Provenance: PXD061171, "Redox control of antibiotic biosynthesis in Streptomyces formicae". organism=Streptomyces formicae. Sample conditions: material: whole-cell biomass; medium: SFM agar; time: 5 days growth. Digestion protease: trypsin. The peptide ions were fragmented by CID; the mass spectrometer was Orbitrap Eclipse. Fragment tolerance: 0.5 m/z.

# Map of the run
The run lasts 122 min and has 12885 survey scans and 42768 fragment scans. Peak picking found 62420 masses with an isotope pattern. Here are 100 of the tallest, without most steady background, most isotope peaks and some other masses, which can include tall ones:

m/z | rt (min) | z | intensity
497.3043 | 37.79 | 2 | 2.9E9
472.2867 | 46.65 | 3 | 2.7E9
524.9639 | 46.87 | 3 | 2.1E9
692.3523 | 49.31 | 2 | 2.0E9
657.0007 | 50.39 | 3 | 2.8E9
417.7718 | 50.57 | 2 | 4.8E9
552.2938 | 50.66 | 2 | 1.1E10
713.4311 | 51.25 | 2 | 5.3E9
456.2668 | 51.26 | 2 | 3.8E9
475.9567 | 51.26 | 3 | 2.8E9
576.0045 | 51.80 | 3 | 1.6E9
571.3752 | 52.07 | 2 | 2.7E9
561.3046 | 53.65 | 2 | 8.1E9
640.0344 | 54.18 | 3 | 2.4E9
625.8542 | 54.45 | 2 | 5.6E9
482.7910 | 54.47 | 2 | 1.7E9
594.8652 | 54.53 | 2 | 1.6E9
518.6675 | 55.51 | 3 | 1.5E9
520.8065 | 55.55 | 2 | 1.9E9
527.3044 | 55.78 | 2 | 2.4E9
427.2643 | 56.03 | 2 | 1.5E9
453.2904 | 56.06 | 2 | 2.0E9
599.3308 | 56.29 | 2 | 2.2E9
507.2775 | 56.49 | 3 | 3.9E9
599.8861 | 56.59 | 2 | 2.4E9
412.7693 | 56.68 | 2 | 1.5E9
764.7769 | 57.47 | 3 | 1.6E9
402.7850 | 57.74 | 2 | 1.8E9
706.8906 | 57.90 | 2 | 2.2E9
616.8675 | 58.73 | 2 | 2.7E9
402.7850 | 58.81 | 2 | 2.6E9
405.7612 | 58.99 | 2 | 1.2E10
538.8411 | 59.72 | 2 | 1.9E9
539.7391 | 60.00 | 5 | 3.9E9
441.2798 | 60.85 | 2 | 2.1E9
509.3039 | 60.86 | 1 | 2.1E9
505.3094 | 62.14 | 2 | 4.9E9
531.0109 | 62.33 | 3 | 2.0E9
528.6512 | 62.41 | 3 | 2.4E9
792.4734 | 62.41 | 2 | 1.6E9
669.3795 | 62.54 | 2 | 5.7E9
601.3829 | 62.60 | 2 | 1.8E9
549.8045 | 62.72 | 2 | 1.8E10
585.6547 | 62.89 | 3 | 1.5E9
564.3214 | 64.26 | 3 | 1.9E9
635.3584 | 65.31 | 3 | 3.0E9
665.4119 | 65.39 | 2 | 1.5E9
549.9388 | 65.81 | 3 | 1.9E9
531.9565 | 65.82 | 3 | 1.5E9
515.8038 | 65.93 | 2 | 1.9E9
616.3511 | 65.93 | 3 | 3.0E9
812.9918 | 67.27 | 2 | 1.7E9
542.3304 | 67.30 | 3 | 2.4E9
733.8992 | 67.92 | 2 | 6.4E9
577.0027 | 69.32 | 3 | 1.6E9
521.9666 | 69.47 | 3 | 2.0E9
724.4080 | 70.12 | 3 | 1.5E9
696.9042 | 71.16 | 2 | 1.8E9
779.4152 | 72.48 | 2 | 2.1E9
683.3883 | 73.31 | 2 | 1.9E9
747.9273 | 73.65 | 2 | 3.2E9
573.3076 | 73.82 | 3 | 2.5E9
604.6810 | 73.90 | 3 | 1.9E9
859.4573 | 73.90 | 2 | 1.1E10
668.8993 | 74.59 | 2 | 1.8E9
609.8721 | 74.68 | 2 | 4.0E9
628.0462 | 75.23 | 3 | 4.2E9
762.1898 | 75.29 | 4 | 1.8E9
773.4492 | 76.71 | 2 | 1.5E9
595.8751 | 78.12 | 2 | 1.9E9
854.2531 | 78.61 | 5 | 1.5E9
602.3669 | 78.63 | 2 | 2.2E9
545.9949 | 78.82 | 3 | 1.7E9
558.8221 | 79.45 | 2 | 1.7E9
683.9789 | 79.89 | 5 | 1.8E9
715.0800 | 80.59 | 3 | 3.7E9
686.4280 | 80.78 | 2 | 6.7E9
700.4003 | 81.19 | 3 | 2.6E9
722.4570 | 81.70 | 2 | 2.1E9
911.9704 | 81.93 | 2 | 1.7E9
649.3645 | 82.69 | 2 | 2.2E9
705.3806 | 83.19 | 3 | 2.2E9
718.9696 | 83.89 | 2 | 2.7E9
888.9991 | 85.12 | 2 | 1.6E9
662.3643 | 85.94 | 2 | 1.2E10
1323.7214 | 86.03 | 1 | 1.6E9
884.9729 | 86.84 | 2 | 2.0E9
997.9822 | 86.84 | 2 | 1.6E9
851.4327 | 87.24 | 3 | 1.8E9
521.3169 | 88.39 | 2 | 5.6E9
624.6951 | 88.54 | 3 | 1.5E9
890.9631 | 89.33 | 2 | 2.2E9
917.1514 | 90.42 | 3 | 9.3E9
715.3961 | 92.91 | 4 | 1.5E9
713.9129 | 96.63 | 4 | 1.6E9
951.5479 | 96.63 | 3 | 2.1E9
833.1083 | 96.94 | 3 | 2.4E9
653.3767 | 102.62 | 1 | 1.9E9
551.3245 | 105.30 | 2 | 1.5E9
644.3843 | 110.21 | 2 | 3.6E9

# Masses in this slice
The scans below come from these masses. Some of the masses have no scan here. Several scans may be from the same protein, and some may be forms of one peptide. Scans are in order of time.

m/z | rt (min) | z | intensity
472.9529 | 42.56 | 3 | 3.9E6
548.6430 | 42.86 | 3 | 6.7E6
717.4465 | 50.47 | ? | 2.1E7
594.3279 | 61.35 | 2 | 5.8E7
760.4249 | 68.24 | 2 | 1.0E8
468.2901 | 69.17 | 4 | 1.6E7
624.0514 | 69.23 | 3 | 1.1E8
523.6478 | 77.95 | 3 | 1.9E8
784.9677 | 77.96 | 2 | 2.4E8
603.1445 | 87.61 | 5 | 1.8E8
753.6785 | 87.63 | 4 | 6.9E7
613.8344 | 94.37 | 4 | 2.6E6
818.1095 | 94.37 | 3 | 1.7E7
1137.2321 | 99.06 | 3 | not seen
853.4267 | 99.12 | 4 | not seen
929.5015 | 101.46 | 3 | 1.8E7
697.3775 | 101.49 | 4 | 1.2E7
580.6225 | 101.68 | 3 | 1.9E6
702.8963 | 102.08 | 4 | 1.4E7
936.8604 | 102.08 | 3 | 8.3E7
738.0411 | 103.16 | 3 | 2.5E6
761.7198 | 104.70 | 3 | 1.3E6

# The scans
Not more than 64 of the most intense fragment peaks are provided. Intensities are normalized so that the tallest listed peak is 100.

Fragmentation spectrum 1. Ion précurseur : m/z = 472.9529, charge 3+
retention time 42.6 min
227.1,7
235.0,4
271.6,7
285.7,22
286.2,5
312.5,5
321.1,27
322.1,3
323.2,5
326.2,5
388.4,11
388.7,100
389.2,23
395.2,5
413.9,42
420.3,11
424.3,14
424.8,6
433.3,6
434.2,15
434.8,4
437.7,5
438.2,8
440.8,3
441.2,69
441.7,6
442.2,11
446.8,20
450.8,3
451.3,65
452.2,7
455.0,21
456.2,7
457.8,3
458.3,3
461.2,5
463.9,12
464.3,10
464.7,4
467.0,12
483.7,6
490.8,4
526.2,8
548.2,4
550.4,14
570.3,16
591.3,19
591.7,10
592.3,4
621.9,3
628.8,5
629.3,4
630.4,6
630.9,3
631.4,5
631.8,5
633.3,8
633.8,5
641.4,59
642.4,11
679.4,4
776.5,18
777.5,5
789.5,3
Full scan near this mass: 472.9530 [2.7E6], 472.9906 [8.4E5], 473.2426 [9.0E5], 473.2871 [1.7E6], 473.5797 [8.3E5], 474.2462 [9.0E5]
Proposed peptide: (+304.21)-AGHAPEVK(+304.21)
Assignment confidence: high
Matched peaks: y(4)^2+ (388.7), y(1) (451.3), b(4) (641.4), b(4)^2+ (321.1), b(3)^2+ (285.7), y(4) (776.5), b(3) (570.3), b(6)^2+ or y(1)-NH3 (434.2), y(2) (550.4), y(5)^2+ (424.3), p-H2O^3+ (467.0), b(4) 13C (642.4), y(1) 13C (452.2), y(4) 13C (777.5), y(3) (679.4)

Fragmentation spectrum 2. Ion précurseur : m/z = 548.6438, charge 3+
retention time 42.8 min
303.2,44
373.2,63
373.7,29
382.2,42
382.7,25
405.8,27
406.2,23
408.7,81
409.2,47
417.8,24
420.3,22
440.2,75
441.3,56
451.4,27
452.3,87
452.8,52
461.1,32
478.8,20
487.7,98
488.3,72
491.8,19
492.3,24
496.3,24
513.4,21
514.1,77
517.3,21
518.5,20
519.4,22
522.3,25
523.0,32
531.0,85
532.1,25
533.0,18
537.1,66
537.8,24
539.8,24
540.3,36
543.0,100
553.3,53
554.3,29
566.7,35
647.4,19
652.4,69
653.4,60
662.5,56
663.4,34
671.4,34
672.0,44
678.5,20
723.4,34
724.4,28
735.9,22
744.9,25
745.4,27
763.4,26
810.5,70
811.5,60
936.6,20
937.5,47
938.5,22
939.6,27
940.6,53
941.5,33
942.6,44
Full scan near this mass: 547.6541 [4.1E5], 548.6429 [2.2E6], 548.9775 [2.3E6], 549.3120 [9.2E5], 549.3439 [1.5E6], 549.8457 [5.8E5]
Proposed peptide: (+304.21)-QTGATASAVIHQR
Assignment confidence: high
Matched peaks: p-H2O^3+ (543.0), y(3) (440.2), y(7) (810.5), y(5) (652.4), b(4) (662.5), y(4) (553.3), y(2) (303.2), b(11)^2+ (671.4), y(6) (723.4), b(7)^2+ (461.1), b(5)-H2O (745.4), y(7)^2+ (405.8), b(5) (763.4), b(6)^2+ (417.8), b(2)-NH3 (517.3), y(9)^2+ (491.8)

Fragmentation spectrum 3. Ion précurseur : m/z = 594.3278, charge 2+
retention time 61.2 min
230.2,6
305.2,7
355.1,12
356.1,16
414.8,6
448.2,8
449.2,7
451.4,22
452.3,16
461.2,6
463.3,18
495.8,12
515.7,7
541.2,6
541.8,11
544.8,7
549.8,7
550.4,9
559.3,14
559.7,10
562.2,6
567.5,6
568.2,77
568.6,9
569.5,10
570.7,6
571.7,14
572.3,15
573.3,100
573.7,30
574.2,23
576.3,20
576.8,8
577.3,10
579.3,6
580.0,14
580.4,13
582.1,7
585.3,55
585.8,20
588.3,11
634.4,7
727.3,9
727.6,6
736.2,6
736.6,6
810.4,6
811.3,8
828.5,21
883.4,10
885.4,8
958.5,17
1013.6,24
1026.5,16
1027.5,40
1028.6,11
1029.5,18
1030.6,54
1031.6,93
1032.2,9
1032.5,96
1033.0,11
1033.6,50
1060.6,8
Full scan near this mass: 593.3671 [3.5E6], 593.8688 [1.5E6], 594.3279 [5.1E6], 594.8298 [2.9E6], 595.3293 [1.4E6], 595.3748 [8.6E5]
Proposed peptide: (+304.21)-FQFTGQR
Assignment confidence: medium
Matched peaks: p-H2O^2+ (585.3), b(6) (1013.6), b(4) (828.5), b(2) (580.4), b(3) (727.3), b(4)-NH3 (811.3), b(5) (885.4), b(2)-H2O (562.2), y(6) (736.2), y(4) (461.2), b(4)-H2O (810.4)

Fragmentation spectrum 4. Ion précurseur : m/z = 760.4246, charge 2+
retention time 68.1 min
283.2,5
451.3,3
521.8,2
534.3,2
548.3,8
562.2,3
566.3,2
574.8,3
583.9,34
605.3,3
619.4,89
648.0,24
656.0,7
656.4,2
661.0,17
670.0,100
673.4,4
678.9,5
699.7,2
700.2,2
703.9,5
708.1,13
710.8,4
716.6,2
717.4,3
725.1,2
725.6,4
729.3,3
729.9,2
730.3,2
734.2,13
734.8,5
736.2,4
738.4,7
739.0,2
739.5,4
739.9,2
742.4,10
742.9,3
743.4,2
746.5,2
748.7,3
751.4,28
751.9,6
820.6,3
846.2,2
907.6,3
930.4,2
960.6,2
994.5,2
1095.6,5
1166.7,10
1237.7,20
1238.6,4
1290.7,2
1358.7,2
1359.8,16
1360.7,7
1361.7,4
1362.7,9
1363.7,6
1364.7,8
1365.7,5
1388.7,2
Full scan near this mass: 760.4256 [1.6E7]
Proposed peptide: (+304.21)-RIVFSSTAATY
Assignment confidence: high
Matched peaks: b(10)^2+ (670.0), b(9)^2+ (619.4), b(8)^2+ (583.9), p-H2O^2+ (751.4), b(9) (1237.7), b(10)-H2O^2+ (661.0), b(8) (1166.7), b(7)^2+ (548.3), b(7) (1095.6), y(2) (283.2), b(3) (673.4), b(9) 13C (1238.6), b(4) (820.6), b(5) (907.6), b(6) (994.5), b(3)-NH3 (656.4)

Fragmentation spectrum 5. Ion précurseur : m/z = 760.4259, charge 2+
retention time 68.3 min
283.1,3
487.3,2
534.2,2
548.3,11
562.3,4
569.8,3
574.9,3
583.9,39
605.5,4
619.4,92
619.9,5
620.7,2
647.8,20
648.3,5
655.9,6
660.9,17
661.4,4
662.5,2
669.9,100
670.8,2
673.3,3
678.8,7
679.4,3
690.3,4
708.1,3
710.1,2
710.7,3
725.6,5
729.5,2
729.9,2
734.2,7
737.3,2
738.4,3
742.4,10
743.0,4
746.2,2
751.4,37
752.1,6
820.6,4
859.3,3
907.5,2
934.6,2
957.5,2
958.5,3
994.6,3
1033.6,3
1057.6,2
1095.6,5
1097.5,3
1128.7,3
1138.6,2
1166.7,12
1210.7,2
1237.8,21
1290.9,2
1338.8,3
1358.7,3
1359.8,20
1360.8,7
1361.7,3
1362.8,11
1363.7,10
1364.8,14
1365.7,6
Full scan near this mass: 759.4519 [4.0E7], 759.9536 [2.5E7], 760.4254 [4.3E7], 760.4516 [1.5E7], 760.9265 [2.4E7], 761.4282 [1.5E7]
The same precursor as scan 4 and at about the same time. The peaks in common include that scan's b(7), b(7)^2+, b(8), b(8)^2+, b(9), b(9)^2+, b(10)^2+ and y(2).
Proposed peptide: (+304.21)-RIVFSSTAATY
Assignment confidence: high
Matched peaks: b(10)^2+ (669.9), b(9)^2+ (619.4), b(8)^2+ (583.9), p-H2O^2+ (751.4), b(9) (1237.8), b(10)-H2O^2+ (660.9), b(8) (1166.7), b(7)^2+ (548.3), b(7) (1095.6), b(4) (820.6), y(2) (283.1), b(10) (1338.8), b(3) (673.3), b(6) (994.6), b(5) (907.5)

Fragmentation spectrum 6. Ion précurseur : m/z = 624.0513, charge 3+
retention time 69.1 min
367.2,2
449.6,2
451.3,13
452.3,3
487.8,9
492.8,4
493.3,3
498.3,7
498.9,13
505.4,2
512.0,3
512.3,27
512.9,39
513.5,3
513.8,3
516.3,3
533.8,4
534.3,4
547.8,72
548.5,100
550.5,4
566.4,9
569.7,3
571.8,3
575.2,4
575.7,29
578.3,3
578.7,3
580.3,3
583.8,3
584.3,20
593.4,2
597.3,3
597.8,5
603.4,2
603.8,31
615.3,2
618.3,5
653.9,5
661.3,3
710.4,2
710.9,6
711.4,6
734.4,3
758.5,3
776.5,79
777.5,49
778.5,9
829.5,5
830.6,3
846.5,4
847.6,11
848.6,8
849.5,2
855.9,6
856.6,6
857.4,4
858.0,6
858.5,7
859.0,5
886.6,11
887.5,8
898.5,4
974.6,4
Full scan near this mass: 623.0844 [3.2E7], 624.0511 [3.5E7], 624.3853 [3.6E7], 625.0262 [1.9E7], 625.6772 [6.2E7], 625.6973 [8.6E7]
Against scan 1, the neutral mass is about 453.30 Da heavier. The peaks in common include that scan's y(1), y(2) and y(4). Moved by the same mass, divided by the ion's charge: that scan's b(4)^2+ to 547.8 (b(9)^2+ here).
Proposed peptide: (+304.21)-VLAVAAGHAPEVK(+304.21)
Assignment confidence: high
Matched peaks: y(4) (776.5), b(9)^2+ (547.8), y(4) 13C (777.5), b(8)^2+ or y(7)-H2O^2+ (512.3), y(1) (451.3), y(5) (847.6), b(7) (886.6), y(2) (550.5), y(1) 13C (452.3)

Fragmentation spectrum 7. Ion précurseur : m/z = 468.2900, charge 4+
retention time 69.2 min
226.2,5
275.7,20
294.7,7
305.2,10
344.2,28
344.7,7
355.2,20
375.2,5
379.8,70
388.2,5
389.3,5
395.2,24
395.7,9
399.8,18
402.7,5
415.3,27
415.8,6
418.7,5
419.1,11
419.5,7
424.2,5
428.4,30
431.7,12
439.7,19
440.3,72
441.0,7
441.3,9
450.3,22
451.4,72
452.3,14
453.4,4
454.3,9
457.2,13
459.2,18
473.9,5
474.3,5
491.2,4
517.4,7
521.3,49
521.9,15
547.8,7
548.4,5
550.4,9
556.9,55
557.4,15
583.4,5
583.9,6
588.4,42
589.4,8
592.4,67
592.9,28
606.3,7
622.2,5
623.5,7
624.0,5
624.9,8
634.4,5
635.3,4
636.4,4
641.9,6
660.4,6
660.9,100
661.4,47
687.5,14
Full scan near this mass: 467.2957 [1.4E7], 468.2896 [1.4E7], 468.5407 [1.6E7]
Proposed peptide: (+304.21)-VLAVAAGHAPEVK(+304.21)
Assignment confidence: high
Matched peaks: b(11)^2+ (660.9), y(1) (451.4), y(9)^2+ (592.4), y(8)^2+ (556.9), y(7)^2+ (521.3), b(3) (588.4), y(10)^3+ (428.4), b(6)^2+ (415.3), b(4) (687.5), y(1) 13C (452.3), y(2) (550.4), b(3) 13C (589.4), b(2) (517.4), y(10)^2+ (641.9)

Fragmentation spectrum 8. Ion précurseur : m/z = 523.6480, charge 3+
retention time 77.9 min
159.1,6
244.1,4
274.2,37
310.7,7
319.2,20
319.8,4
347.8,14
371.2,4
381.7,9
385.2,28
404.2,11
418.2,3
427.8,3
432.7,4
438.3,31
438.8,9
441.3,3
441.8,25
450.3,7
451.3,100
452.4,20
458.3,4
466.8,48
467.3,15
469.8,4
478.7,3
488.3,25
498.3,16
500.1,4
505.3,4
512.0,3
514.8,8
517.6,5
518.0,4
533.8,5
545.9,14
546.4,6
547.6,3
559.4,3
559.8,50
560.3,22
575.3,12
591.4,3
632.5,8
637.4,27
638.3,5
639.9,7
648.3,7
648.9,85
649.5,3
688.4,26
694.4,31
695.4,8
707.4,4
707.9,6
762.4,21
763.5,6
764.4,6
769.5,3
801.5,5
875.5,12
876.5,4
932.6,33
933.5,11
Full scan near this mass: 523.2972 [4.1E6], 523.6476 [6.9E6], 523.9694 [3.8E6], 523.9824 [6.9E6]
Proposed peptide: (+304.21)-ITDQLGWK(+304.21)
Assignment confidence: high
Matched peaks: y(1) (451.3), b(7)^2+ (559.8), b(6)^2+ (466.8), b(6) (932.6), b(5)^2+ (438.3), y(3) (694.4), y(2) (637.4), b(4) (762.4), y(1) 13C (452.4), y(2)^2+ (319.2), y(3)^2+ (347.8), b(5) (875.5), y(4)^2+ (404.2), b(6) 13C (933.5), b(4)^2+ (381.7), y(3) 13C (695.4), imm W (159.1), b(4) 13C (763.5), y(2) 13C (638.3), b(5) 13C (876.5), b(1) (418.2)

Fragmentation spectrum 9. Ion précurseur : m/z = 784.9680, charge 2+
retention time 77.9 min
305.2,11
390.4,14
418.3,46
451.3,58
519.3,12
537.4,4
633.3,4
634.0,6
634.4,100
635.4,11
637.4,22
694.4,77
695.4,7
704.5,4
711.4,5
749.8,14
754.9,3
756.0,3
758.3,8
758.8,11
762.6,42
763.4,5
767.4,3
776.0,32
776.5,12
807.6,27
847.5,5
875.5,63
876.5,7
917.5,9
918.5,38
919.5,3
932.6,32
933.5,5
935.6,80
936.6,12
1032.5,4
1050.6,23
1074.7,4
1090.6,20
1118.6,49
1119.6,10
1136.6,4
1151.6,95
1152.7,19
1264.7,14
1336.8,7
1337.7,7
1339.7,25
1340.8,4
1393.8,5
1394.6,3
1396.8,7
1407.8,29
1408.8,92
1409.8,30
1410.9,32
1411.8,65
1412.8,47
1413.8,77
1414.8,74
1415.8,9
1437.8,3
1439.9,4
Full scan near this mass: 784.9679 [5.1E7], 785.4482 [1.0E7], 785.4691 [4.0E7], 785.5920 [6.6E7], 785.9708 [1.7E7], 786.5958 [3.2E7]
Same neutral mass as scan 8, at another charge and at about the same time. Recurring here: that scan's b(1), b(4), b(5), b(6), y(1), y(2) and y(3).
Proposed peptide: (+304.21)-ITDQLGWK(+304.21)
Assignment confidence: high
Matched peaks: b(3) (634.4), y(7) (1151.6), y(5) (935.6), y(3) (694.4), b(5) (875.5), y(1) (451.3), b(7) (1118.6), b(1) (418.3), b(4) (762.6), p-H2O^2+ (776.0), b(6) (932.6), y(4) (807.6), y(6) (1050.6), y(2) (637.4), a(7) (1090.6), y(7) 13C (1152.7), a(1) (390.4), y(5) 13C (936.6), b(2) (519.3), b(3) 13C (635.4), b(7) 13C (1119.6), y(3) 13C (695.4), b(5) 13C (876.5), a(5) (847.5), b(4) 13C (763.4), b(6) 13C (933.5), y(6)-H2O (1032.5)

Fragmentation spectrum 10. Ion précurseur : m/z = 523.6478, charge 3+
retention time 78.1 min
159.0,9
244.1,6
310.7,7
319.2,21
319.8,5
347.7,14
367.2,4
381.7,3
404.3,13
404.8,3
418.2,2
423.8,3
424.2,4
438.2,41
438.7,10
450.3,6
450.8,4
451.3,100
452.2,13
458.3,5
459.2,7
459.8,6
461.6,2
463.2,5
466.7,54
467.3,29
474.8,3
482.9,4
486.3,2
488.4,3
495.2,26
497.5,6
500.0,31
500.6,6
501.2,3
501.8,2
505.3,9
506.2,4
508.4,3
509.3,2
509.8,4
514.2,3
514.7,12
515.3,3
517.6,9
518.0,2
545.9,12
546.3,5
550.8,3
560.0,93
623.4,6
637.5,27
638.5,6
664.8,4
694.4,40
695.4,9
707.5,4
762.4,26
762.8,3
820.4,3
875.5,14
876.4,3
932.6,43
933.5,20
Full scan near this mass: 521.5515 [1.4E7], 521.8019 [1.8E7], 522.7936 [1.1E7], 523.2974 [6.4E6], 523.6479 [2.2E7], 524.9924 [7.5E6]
Same neutral mass as scan 9, in a different charge state and at about the same time. Shared peaks include scan 9's b(1), b(4), b(5), b(6), y(1), y(2) and y(3).
Proposed peptide: (+304.21)-ITDQLGWK(+304.21)
Assignment confidence: high
Matched peaks: y(1) (451.3), b(7)^2+ (560.0), b(6)^2+ (466.7), b(6) (932.6), b(5)^2+ (438.2), y(3) (694.4), y(2) (637.5), b(4) (762.4), y(2)^2+ (319.2), b(6) 13C (933.5), b(5) (875.5), y(3)^2+ (347.7), y(1) 13C (452.2), y(4)^2+ (404.3), imm W (159.0), y(3) 13C (695.4), y(2) 13C (638.5), b(4)^2+ (381.7), b(5) 13C (876.4), b(1) (418.2)

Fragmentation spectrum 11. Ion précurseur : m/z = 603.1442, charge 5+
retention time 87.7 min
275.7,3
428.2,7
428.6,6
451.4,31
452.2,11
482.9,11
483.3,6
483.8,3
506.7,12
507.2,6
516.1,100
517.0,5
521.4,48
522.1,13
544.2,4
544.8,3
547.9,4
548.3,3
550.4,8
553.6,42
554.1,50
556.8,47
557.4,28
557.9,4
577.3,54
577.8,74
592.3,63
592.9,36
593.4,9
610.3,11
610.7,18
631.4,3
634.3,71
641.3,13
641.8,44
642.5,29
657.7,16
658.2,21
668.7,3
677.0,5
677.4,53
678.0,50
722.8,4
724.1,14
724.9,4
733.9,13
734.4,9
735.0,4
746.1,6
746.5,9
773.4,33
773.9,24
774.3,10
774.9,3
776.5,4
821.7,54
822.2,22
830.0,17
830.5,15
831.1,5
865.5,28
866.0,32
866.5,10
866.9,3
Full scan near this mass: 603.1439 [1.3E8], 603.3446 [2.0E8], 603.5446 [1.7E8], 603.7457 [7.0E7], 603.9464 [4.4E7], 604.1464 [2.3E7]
Against scan 6, the neutral mass is about 1141.55 Da heavier. Shared peaks include that scan's y(1), y(2) and y(4).
Proposed peptide: (+304.21)-HEPETHLIANVLAVAAGHAPEVK(+304.21)
Assignment confidence: high
Matched peaks: b(11)^3+ (516.1), b(15)^3+ (634.3), y(9)^2+ (592.3), y(11)^2+ (677.4), y(7)^2+ (521.4), y(8)^2+ (556.8), y(10)^2+ (641.8), b(11)^2+ (773.4), b(13)^2+ (866.0), y(1) (451.4), b(12)^2+ (830.0), b(10)^2+ (724.1), y(12)^2+ (733.9), y(1) 13C (452.2), y(2) (550.4), y(4) (776.5), b(8)^2+ (631.4)

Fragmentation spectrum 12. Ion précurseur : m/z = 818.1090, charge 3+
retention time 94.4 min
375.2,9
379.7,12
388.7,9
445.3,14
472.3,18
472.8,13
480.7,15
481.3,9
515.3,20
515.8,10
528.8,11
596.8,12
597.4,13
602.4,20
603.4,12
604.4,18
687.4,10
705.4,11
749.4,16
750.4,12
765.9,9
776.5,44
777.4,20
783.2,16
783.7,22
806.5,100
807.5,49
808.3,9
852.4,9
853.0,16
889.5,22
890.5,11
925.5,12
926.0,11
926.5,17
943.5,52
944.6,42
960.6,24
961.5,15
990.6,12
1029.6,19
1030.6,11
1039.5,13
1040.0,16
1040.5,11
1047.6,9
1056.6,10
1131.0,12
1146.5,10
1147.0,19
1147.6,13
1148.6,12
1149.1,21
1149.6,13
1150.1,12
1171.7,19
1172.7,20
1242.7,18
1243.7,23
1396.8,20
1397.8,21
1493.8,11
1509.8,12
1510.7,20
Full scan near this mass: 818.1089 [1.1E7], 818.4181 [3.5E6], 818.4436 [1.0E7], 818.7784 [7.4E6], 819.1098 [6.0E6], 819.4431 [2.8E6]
Proposed peptide: (+304.21)-AIDTALASYADLHGFGAVSLR
Assignment confidence: high
Matched peaks: y(8) (806.5), y(9) (943.5), y(8) 13C (807.5), b(5) (776.5), b(7) (960.6), b(6) (889.5), b(11) 13C (1397.8), b(11) (1396.8), y(6) (602.4), b(5) 13C (777.4), y(11) (1171.7), b(8)-H2O (1029.6), b(3) (604.4), y(12) (1242.7), y(7) (749.4), b(7) 13C (961.5), b(18)^2+ or y(20)^2+ (1039.5), b(12) (1509.8), b(6) 13C (890.5), b(4) (705.4), b(8)-H2O 13C (1030.6), b(15)^2+ (926.0), y(10)^2+ (528.8), y(10) (1056.6), b(8) (1047.6), y(3) (375.2)

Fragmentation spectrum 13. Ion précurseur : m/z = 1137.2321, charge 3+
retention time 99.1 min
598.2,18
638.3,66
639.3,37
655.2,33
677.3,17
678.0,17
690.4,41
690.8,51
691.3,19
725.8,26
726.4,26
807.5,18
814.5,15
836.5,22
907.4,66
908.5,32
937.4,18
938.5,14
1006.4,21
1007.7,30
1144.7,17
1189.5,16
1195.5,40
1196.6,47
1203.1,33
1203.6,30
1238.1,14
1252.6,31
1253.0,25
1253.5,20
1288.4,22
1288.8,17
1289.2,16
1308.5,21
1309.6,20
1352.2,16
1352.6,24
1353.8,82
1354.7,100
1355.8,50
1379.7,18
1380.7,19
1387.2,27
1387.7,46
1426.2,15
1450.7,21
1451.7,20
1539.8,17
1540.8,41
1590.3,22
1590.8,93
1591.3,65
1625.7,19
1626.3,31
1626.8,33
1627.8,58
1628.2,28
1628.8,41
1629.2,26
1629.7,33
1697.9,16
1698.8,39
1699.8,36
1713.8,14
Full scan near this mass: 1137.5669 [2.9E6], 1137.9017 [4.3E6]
Proposed peptide: (+304.21)-FGEPSDEEIAAYVASGEPLHVAGAFTLDGR
Assignment confidence: fairly high
Matched peaks: y(13) (1353.8), b(3) (638.3), y(9) (907.4), y(6)-H2O or b(10)^2+ (690.4), b(8) (1195.5), y(16) (1626.8), b(20)^2+ (1203.1), y(9) 13C (908.5), b(21)^2+ (1252.6), y(8) (836.5), b(11) (1450.7), b(9) (1308.5), b(11) 13C (1451.7), b(9) 13C (1309.6), b(10) 13C (1380.7), b(12)^2+ (807.5), b(10) (1379.7), b(6) (937.4), y(13)^2+ (677.3), y(15) (1539.8), y(17) (1697.9)

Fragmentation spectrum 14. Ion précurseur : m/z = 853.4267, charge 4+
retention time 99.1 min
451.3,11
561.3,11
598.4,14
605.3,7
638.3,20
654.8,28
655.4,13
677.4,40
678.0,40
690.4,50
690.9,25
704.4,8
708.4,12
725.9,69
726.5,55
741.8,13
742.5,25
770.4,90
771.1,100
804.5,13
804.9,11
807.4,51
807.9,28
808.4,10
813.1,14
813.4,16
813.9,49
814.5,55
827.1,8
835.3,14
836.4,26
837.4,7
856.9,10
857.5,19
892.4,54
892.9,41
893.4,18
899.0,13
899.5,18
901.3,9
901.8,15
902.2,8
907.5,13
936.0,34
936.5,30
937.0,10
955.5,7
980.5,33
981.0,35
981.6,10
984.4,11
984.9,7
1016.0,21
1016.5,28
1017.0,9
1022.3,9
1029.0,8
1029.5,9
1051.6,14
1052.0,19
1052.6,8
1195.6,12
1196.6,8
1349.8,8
Proposed peptide: (+304.21)-FGEPSDEEIAAYVASGEPLHVAGAFTLDGR as its M+1 isotope
Assignment confidence: high
Matched peaks: y(15)^2+ (770.4), y(26)^3+ or b(14)^2+ (892.4), b(10)^2+ or y(6)-H2O (690.4), y(16)^2+ (813.9), y(13)^2+ (677.4), y(20)^3+ (678.0), b(15)^2+ (936.0), y(19)^2+ (980.5), y(20)^2+ (1016.5), y(8) (836.4), b(3) (638.3), y(18)^2+ (899.5), y(21)^2+ (1051.6), b(5)-H2O (804.5), y(9) (907.5), b(8) (1195.6), y(6) (708.4), y(5) (561.3), b(8) 13C (1196.6), b(17)^2+ (1029.0), y(8) 13C (837.4), b(16)-H2O^2+ (955.5)

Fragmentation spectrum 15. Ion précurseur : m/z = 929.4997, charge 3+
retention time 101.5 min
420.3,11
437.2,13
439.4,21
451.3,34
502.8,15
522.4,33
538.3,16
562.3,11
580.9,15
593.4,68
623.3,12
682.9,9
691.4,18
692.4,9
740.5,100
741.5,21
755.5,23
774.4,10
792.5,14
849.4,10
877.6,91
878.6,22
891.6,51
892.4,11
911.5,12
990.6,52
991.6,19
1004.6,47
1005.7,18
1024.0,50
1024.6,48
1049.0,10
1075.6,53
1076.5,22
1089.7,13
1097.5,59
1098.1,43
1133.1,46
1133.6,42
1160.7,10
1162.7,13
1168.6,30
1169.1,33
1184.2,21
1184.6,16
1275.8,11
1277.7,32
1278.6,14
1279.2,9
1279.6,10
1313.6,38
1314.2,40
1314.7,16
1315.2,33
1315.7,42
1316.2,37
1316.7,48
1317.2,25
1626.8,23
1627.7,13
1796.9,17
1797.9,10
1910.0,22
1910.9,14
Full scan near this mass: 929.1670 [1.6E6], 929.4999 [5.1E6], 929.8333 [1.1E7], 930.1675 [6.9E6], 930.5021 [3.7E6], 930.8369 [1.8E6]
Proposed peptide: (+304.21)-DAAETVLASDSFDAVLHFAAK(+304.21)
Assignment confidence: high
Matched peaks: y(4) (740.5), y(5) (877.6), y(3) (593.4), b(18)^2+ (1097.5), b(8) (1075.6), y(6) (990.6), b(6) (891.6), b(17)^2+ (1024.0), b(7) (1004.6), b(19)^2+ (1133.1), y(1) (451.3), y(2) (522.4), b(10) (1277.7), b(20)^2+ (1168.6), b(13) (1626.8), y(11)^2+ (755.5), b(16) (1910.0), y(5) 13C (878.6), b(8) 13C (1076.5), y(5)^2+ (439.4), y(20)^2+ (1184.2), y(4) 13C (741.5), y(6) 13C (991.6), b(7) 13C (1005.7), b(4) (691.4), b(15) (1796.9), b(8)^2+ (538.3), y(8)^2+ (580.9), b(7)^2+ (502.8), b(10) 13C (1278.6), b(5) (792.5), b(16) 13C (1910.9), b(13) 13C (1627.7), y(7) (1089.7), b(9) (1162.7), b(1) (420.3), b(3) (562.3), y(9) (1275.8), b(6) 13C (892.4), b(15) 13C (1797.9), b(5)-H2O (774.4), y(8) (1160.7), b(14)^2+ (849.4), y(17)^2+ (1049.0), b(4) 13C (692.4), b(11)^2+ (682.9)

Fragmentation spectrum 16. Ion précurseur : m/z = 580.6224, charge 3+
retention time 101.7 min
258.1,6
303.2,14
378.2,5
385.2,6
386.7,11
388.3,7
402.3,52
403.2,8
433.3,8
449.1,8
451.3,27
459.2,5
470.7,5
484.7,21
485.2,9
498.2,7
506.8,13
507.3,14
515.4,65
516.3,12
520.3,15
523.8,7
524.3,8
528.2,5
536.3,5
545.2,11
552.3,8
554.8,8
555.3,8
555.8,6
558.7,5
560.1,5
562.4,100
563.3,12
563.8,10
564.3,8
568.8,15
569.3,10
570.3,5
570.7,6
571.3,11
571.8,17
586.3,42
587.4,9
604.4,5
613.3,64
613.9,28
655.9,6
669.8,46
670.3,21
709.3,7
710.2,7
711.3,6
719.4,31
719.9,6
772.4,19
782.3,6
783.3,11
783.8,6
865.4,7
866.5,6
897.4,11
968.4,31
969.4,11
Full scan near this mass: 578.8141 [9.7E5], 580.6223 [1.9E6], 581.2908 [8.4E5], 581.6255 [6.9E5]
Proposed peptide: DLHDMVADAWALVQR
Assignment confidence: high
Matched peaks: y(4) (515.4), b(11)^2+ (613.3), y(3) (402.3), b(12)^2+ (669.8), y(5) (586.3), b(13)^2+ (719.4), b(9) (968.4), b(9)^2+ (484.7), y(6) (772.4), b(10)-H2O^2+ (568.8), y(2) (303.2), y(4) 13C (516.3), y(6)^2+ (386.7), b(8) (897.4), b(9) 13C (969.4), b(14)^2+ (783.3), y(5) 13C (587.4), y(3) 13C (403.2), b(8)^2+ (449.1), y(3)-NH3 (385.2), b(7) (782.3), b(11)-H2O^2+ (604.4)

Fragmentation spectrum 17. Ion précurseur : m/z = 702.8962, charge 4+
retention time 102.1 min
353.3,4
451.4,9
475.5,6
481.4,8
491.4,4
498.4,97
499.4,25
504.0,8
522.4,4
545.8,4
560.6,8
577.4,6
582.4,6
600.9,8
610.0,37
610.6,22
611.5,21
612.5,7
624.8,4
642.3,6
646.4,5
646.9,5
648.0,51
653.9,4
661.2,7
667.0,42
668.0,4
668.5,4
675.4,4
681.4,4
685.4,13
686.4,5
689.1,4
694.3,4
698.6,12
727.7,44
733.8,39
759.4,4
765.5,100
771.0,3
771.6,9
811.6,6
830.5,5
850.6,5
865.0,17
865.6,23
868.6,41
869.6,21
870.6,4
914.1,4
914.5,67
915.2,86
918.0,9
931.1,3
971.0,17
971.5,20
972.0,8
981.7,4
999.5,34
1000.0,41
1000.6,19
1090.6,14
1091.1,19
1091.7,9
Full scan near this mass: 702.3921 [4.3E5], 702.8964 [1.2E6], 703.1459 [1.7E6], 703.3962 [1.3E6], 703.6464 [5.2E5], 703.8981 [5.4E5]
Proposed peptide: (+304.21)-SAPFIEGIEGDHGNVIGLSLPLLR
Assignment confidence: fairly high
Matched peaks: y(4) (498.4), b(15)^2+ (914.5), b(17)^2+ (1000.0), y(8) (868.6), y(4) 13C (499.4), y(8) 13C (869.6), b(16)^2+ (971.5), b(14)^2+ (865.0), b(19)-H2O^2+ (1090.6), y(6) (698.6), b(3) or b(8)^2+ (560.6), y(4)-NH3 (481.4), y(7) (811.6), y(8)-H2O (850.6), y(9) (981.7)

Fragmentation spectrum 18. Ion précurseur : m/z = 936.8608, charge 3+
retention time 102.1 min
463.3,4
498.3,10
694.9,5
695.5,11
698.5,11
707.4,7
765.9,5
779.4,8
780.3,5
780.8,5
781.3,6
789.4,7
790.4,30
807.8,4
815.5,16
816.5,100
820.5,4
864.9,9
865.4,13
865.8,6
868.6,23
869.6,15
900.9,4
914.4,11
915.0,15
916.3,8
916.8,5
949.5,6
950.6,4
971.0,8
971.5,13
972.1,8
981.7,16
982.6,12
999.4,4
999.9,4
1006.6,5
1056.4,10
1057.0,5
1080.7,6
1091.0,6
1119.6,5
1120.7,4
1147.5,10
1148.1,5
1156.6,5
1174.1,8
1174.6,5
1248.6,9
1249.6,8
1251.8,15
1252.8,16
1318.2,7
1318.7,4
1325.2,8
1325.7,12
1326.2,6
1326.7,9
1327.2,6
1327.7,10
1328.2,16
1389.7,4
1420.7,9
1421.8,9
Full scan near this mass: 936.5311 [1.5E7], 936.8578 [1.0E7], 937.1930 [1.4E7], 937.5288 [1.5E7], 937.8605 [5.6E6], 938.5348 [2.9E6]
The same neutral mass as scan 17, in a different charge state and at about the same time. Shared peaks include that scan's b(14)^2+, b(15)^2+, b(16)^2+, y(4), y(6), y(8) and y(9).
Proposed peptide: (+304.21)-SAPFIEGIEGDHGNVIGLSLPLLR
Assignment confidence: high
Matched peaks: y(8) (868.6), y(9) (981.7), b(15)^2+ (915.0), y(12) (1251.8), y(8) 13C (869.6), b(16)^2+ (971.5), b(14)^2+ (865.4), y(9) 13C (982.6), y(6) (698.5), y(4) (498.3), b(18)^2+ (1056.4), b(11) (1420.7), b(11) 13C (1421.8), b(9) (1248.6), b(9) 13C (1249.6), b(12)^2+ (779.4), b(4) (707.4), b(6) (949.5), y(10) (1080.7), y(13)^2+ (694.9), b(8) (1119.6), b(7) (1006.6), b(5) (820.5), b(8) 13C (1120.7), b(2) (463.3), b(6) 13C (950.6)

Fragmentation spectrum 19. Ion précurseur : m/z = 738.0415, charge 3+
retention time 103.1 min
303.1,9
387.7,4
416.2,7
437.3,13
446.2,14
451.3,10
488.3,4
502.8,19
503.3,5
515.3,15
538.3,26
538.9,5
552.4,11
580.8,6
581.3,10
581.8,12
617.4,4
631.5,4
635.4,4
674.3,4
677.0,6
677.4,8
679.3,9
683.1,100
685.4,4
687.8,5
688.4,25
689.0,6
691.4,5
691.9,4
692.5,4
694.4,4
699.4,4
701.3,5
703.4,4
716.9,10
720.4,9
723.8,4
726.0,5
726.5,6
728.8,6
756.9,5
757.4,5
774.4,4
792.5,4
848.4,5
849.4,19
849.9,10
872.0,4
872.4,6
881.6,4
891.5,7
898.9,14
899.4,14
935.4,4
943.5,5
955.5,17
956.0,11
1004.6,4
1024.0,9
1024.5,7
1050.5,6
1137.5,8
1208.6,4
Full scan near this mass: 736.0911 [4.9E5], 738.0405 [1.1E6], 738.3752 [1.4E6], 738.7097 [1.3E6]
Relative to scan 15, the neutral mass is about 574.37 Da lighter. Recurring here: that scan's b(5), b(6), b(7), b(7)^2+, b(8)^2+, b(11)^2+, b(14)^2+ and b(17)^2+. Shifted by that mass: that scan's y(5) to 303.1 (y(2) here), y(6) to 416.2 (y(3) here), y(7) to 515.3 (y(4) here), y(9) to 701.3 (y(6) here).
Proposed peptide: (+304.21)-DAAETVLASDSFDAVLHF
Assignment confidence: high
Matched peaks: b(11)^2+ (683.1), b(8)^2+ (538.3), b(7)^2+ (502.8), b(14)^2+ (849.4), b(16)^2+ (955.5), y(4) (515.3), b(15)^2+ (898.9), b(6)^2+ (446.2), b(9)^2+ (581.8), b(17)^2+ (1024.0), y(2) (303.1), y(10) (1137.5), y(3) (416.2), b(6) (891.5), y(9) (1050.5), b(4) (691.4), y(6) (701.3), y(7) (848.4), b(5) (792.5), y(8) (935.4), b(7) (1004.6), b(5)-H2O (774.4), y(11) (1208.6)

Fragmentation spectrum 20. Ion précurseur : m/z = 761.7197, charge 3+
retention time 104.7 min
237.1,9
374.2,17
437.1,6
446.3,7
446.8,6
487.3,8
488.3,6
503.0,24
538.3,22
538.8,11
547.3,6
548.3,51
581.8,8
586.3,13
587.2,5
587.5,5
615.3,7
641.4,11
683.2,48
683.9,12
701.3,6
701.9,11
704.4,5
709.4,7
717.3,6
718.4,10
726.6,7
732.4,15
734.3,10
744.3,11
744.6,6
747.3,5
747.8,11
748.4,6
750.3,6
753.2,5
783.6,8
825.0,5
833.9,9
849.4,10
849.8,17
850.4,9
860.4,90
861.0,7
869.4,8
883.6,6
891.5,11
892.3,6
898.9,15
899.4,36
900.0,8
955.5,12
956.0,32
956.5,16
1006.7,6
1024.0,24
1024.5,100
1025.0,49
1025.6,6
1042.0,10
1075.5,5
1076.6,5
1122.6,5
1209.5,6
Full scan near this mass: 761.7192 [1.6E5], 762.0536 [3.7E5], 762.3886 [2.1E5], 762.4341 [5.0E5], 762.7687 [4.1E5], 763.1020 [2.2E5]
Compared with scan 19, the neutral mass is about 71.03 Da heavier. Shared peaks include that scan's b(6), b(8)^2+, b(9)^2+, b(11)^2+, b(14)^2+, b(15)^2+ and b(16)^2+. Shifted by that mass: scan 19's b(7) to 1075.5 (b(8) here), y(2) to 374.2 (y(3) here), y(3) to 487.3 (y(4) here), y(4) to 586.3 (y(5) here), y(8) to 1006.7 (y(9) here).
Proposed peptide: (+304.21)-DAAETVLASDSFDAVLHFA
Assignment confidence: fairly high
Matched peaks: b(17)^2+ (1024.5), b(11)^2+ (683.2), b(15)^2+ (899.4), b(16)^2+ (956.0), b(8)^2+ (538.3), b(14)^2+ (849.8), y(3) (374.2), y(5) (586.3), b(6) (891.5), y(2) (237.1), b(9)^2+ (581.8), y(4) (487.3), y(9) (1006.7), b(6) 13C (892.3), b(8) (1075.5), y(5) 13C (587.2)

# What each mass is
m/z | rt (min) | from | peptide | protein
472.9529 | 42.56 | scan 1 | (+304.21)-AGHAPEVK(+304.21) | UDP-glucose 4-epimerase (A0A291Q2J6)
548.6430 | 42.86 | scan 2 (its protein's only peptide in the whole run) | (+304.21)-QTGATASAVIHQR | GCN5-related N-acetyltransferase (A0A291QA25) (rests on one peptide)
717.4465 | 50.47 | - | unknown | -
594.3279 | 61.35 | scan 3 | (+304.21)-FQFTGQR (uncertain) | TldD family protein, Actinobacterial subgroup (A0A291Q4W2), if the peptide is right
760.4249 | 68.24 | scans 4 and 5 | (+304.21)-RIVFSSTAATY | UDP-glucose 4-epimerase (A0A291Q2J6)
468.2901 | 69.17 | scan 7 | (+304.21)-VLAVAAGHAPEVK(+304.21) | UDP-glucose 4-epimerase (A0A291Q2J6)
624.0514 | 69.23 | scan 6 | (+304.21)-VLAVAAGHAPEVK(+304.21) | UDP-glucose 4-epimerase (A0A291Q2J6)
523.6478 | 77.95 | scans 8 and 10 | (+304.21)-ITDQLGWK(+304.21) | UDP-glucose 4-epimerase (A0A291Q2J6)
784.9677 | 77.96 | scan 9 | (+304.21)-ITDQLGWK(+304.21) | UDP-glucose 4-epimerase (A0A291Q2J6)
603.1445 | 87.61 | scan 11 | (+304.21)-HEPETHLIANVLAVAAGHAPEVK(+304.21) | UDP-glucose 4-epimerase (A0A291Q2J6)
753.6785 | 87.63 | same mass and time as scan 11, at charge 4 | (+304.21)-HEPETHLIANVLAVAAGHAPEVK(+304.21) | UDP-glucose 4-epimerase (A0A291Q2J6)
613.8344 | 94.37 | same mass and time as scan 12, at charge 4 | (+304.21)-AIDTALASYADLHGFGAVSLR | UDP-glucose 4-epimerase (A0A291Q2J6)
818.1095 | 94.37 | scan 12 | (+304.21)-AIDTALASYADLHGFGAVSLR | UDP-glucose 4-epimerase (A0A291Q2J6)
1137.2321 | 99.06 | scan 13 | (+304.21)-FGEPSDEEIAAYVASGEPLHVAGAFTLDGR | Nucleoside triphosphate pyrophosphatase (A0A291QEY5)
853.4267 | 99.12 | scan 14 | (+304.21)-FGEPSDEEIAAYVASGEPLHVAGAFTLDGR as its M+1 isotope | Nucleoside triphosphate pyrophosphatase (A0A291QEY5)
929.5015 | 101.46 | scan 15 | (+304.21)-DAAETVLASDSFDAVLHFAAK(+304.21) | UDP-glucose 4-epimerase (A0A291Q2J6)
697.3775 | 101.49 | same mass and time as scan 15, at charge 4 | (+304.21)-DAAETVLASDSFDAVLHFAAK(+304.21) | UDP-glucose 4-epimerase (A0A291Q2J6)
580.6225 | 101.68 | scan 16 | DLHDMVADAWALVQR | UDP-glucose 4-epimerase (A0A291Q2J6)
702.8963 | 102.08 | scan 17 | (+304.21)-SAPFIEGIEGDHGNVIGLSLPLLR | Nucleoside triphosphate pyrophosphatase (A0A291QEY5)
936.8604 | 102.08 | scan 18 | (+304.21)-SAPFIEGIEGDHGNVIGLSLPLLR | Nucleoside triphosphate pyrophosphatase (A0A291QEY5)
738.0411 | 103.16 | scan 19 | (+304.21)-DAAETVLASDSFDAVLHF | UDP-glucose 4-epimerase (A0A291Q2J6)
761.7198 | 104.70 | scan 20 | (+304.21)-DAAETVLASDSFDAVLHFA | UDP-glucose 4-epimerase (A0A291Q2J6)

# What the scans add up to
- Scans 1, 4, 5, 6, 7, 8, 9, 10, 11, 12, 15, 16, 19 and 20: 10 peptides of UDP-glucose 4-epimerase (KY5_0697c, A0A291Q2J6). These scans cover residues 54-74, 109-119, 145-165, 180-202, 291-298 and 302-316 of its 317 residues.
- Scans 13, 14, 17 and 18: 2 peptides of Nucleoside triphosphate pyrophosphatase (KY5_5059c, A0A291QEY5). These scans cover residues 133-186 of its 201 residues.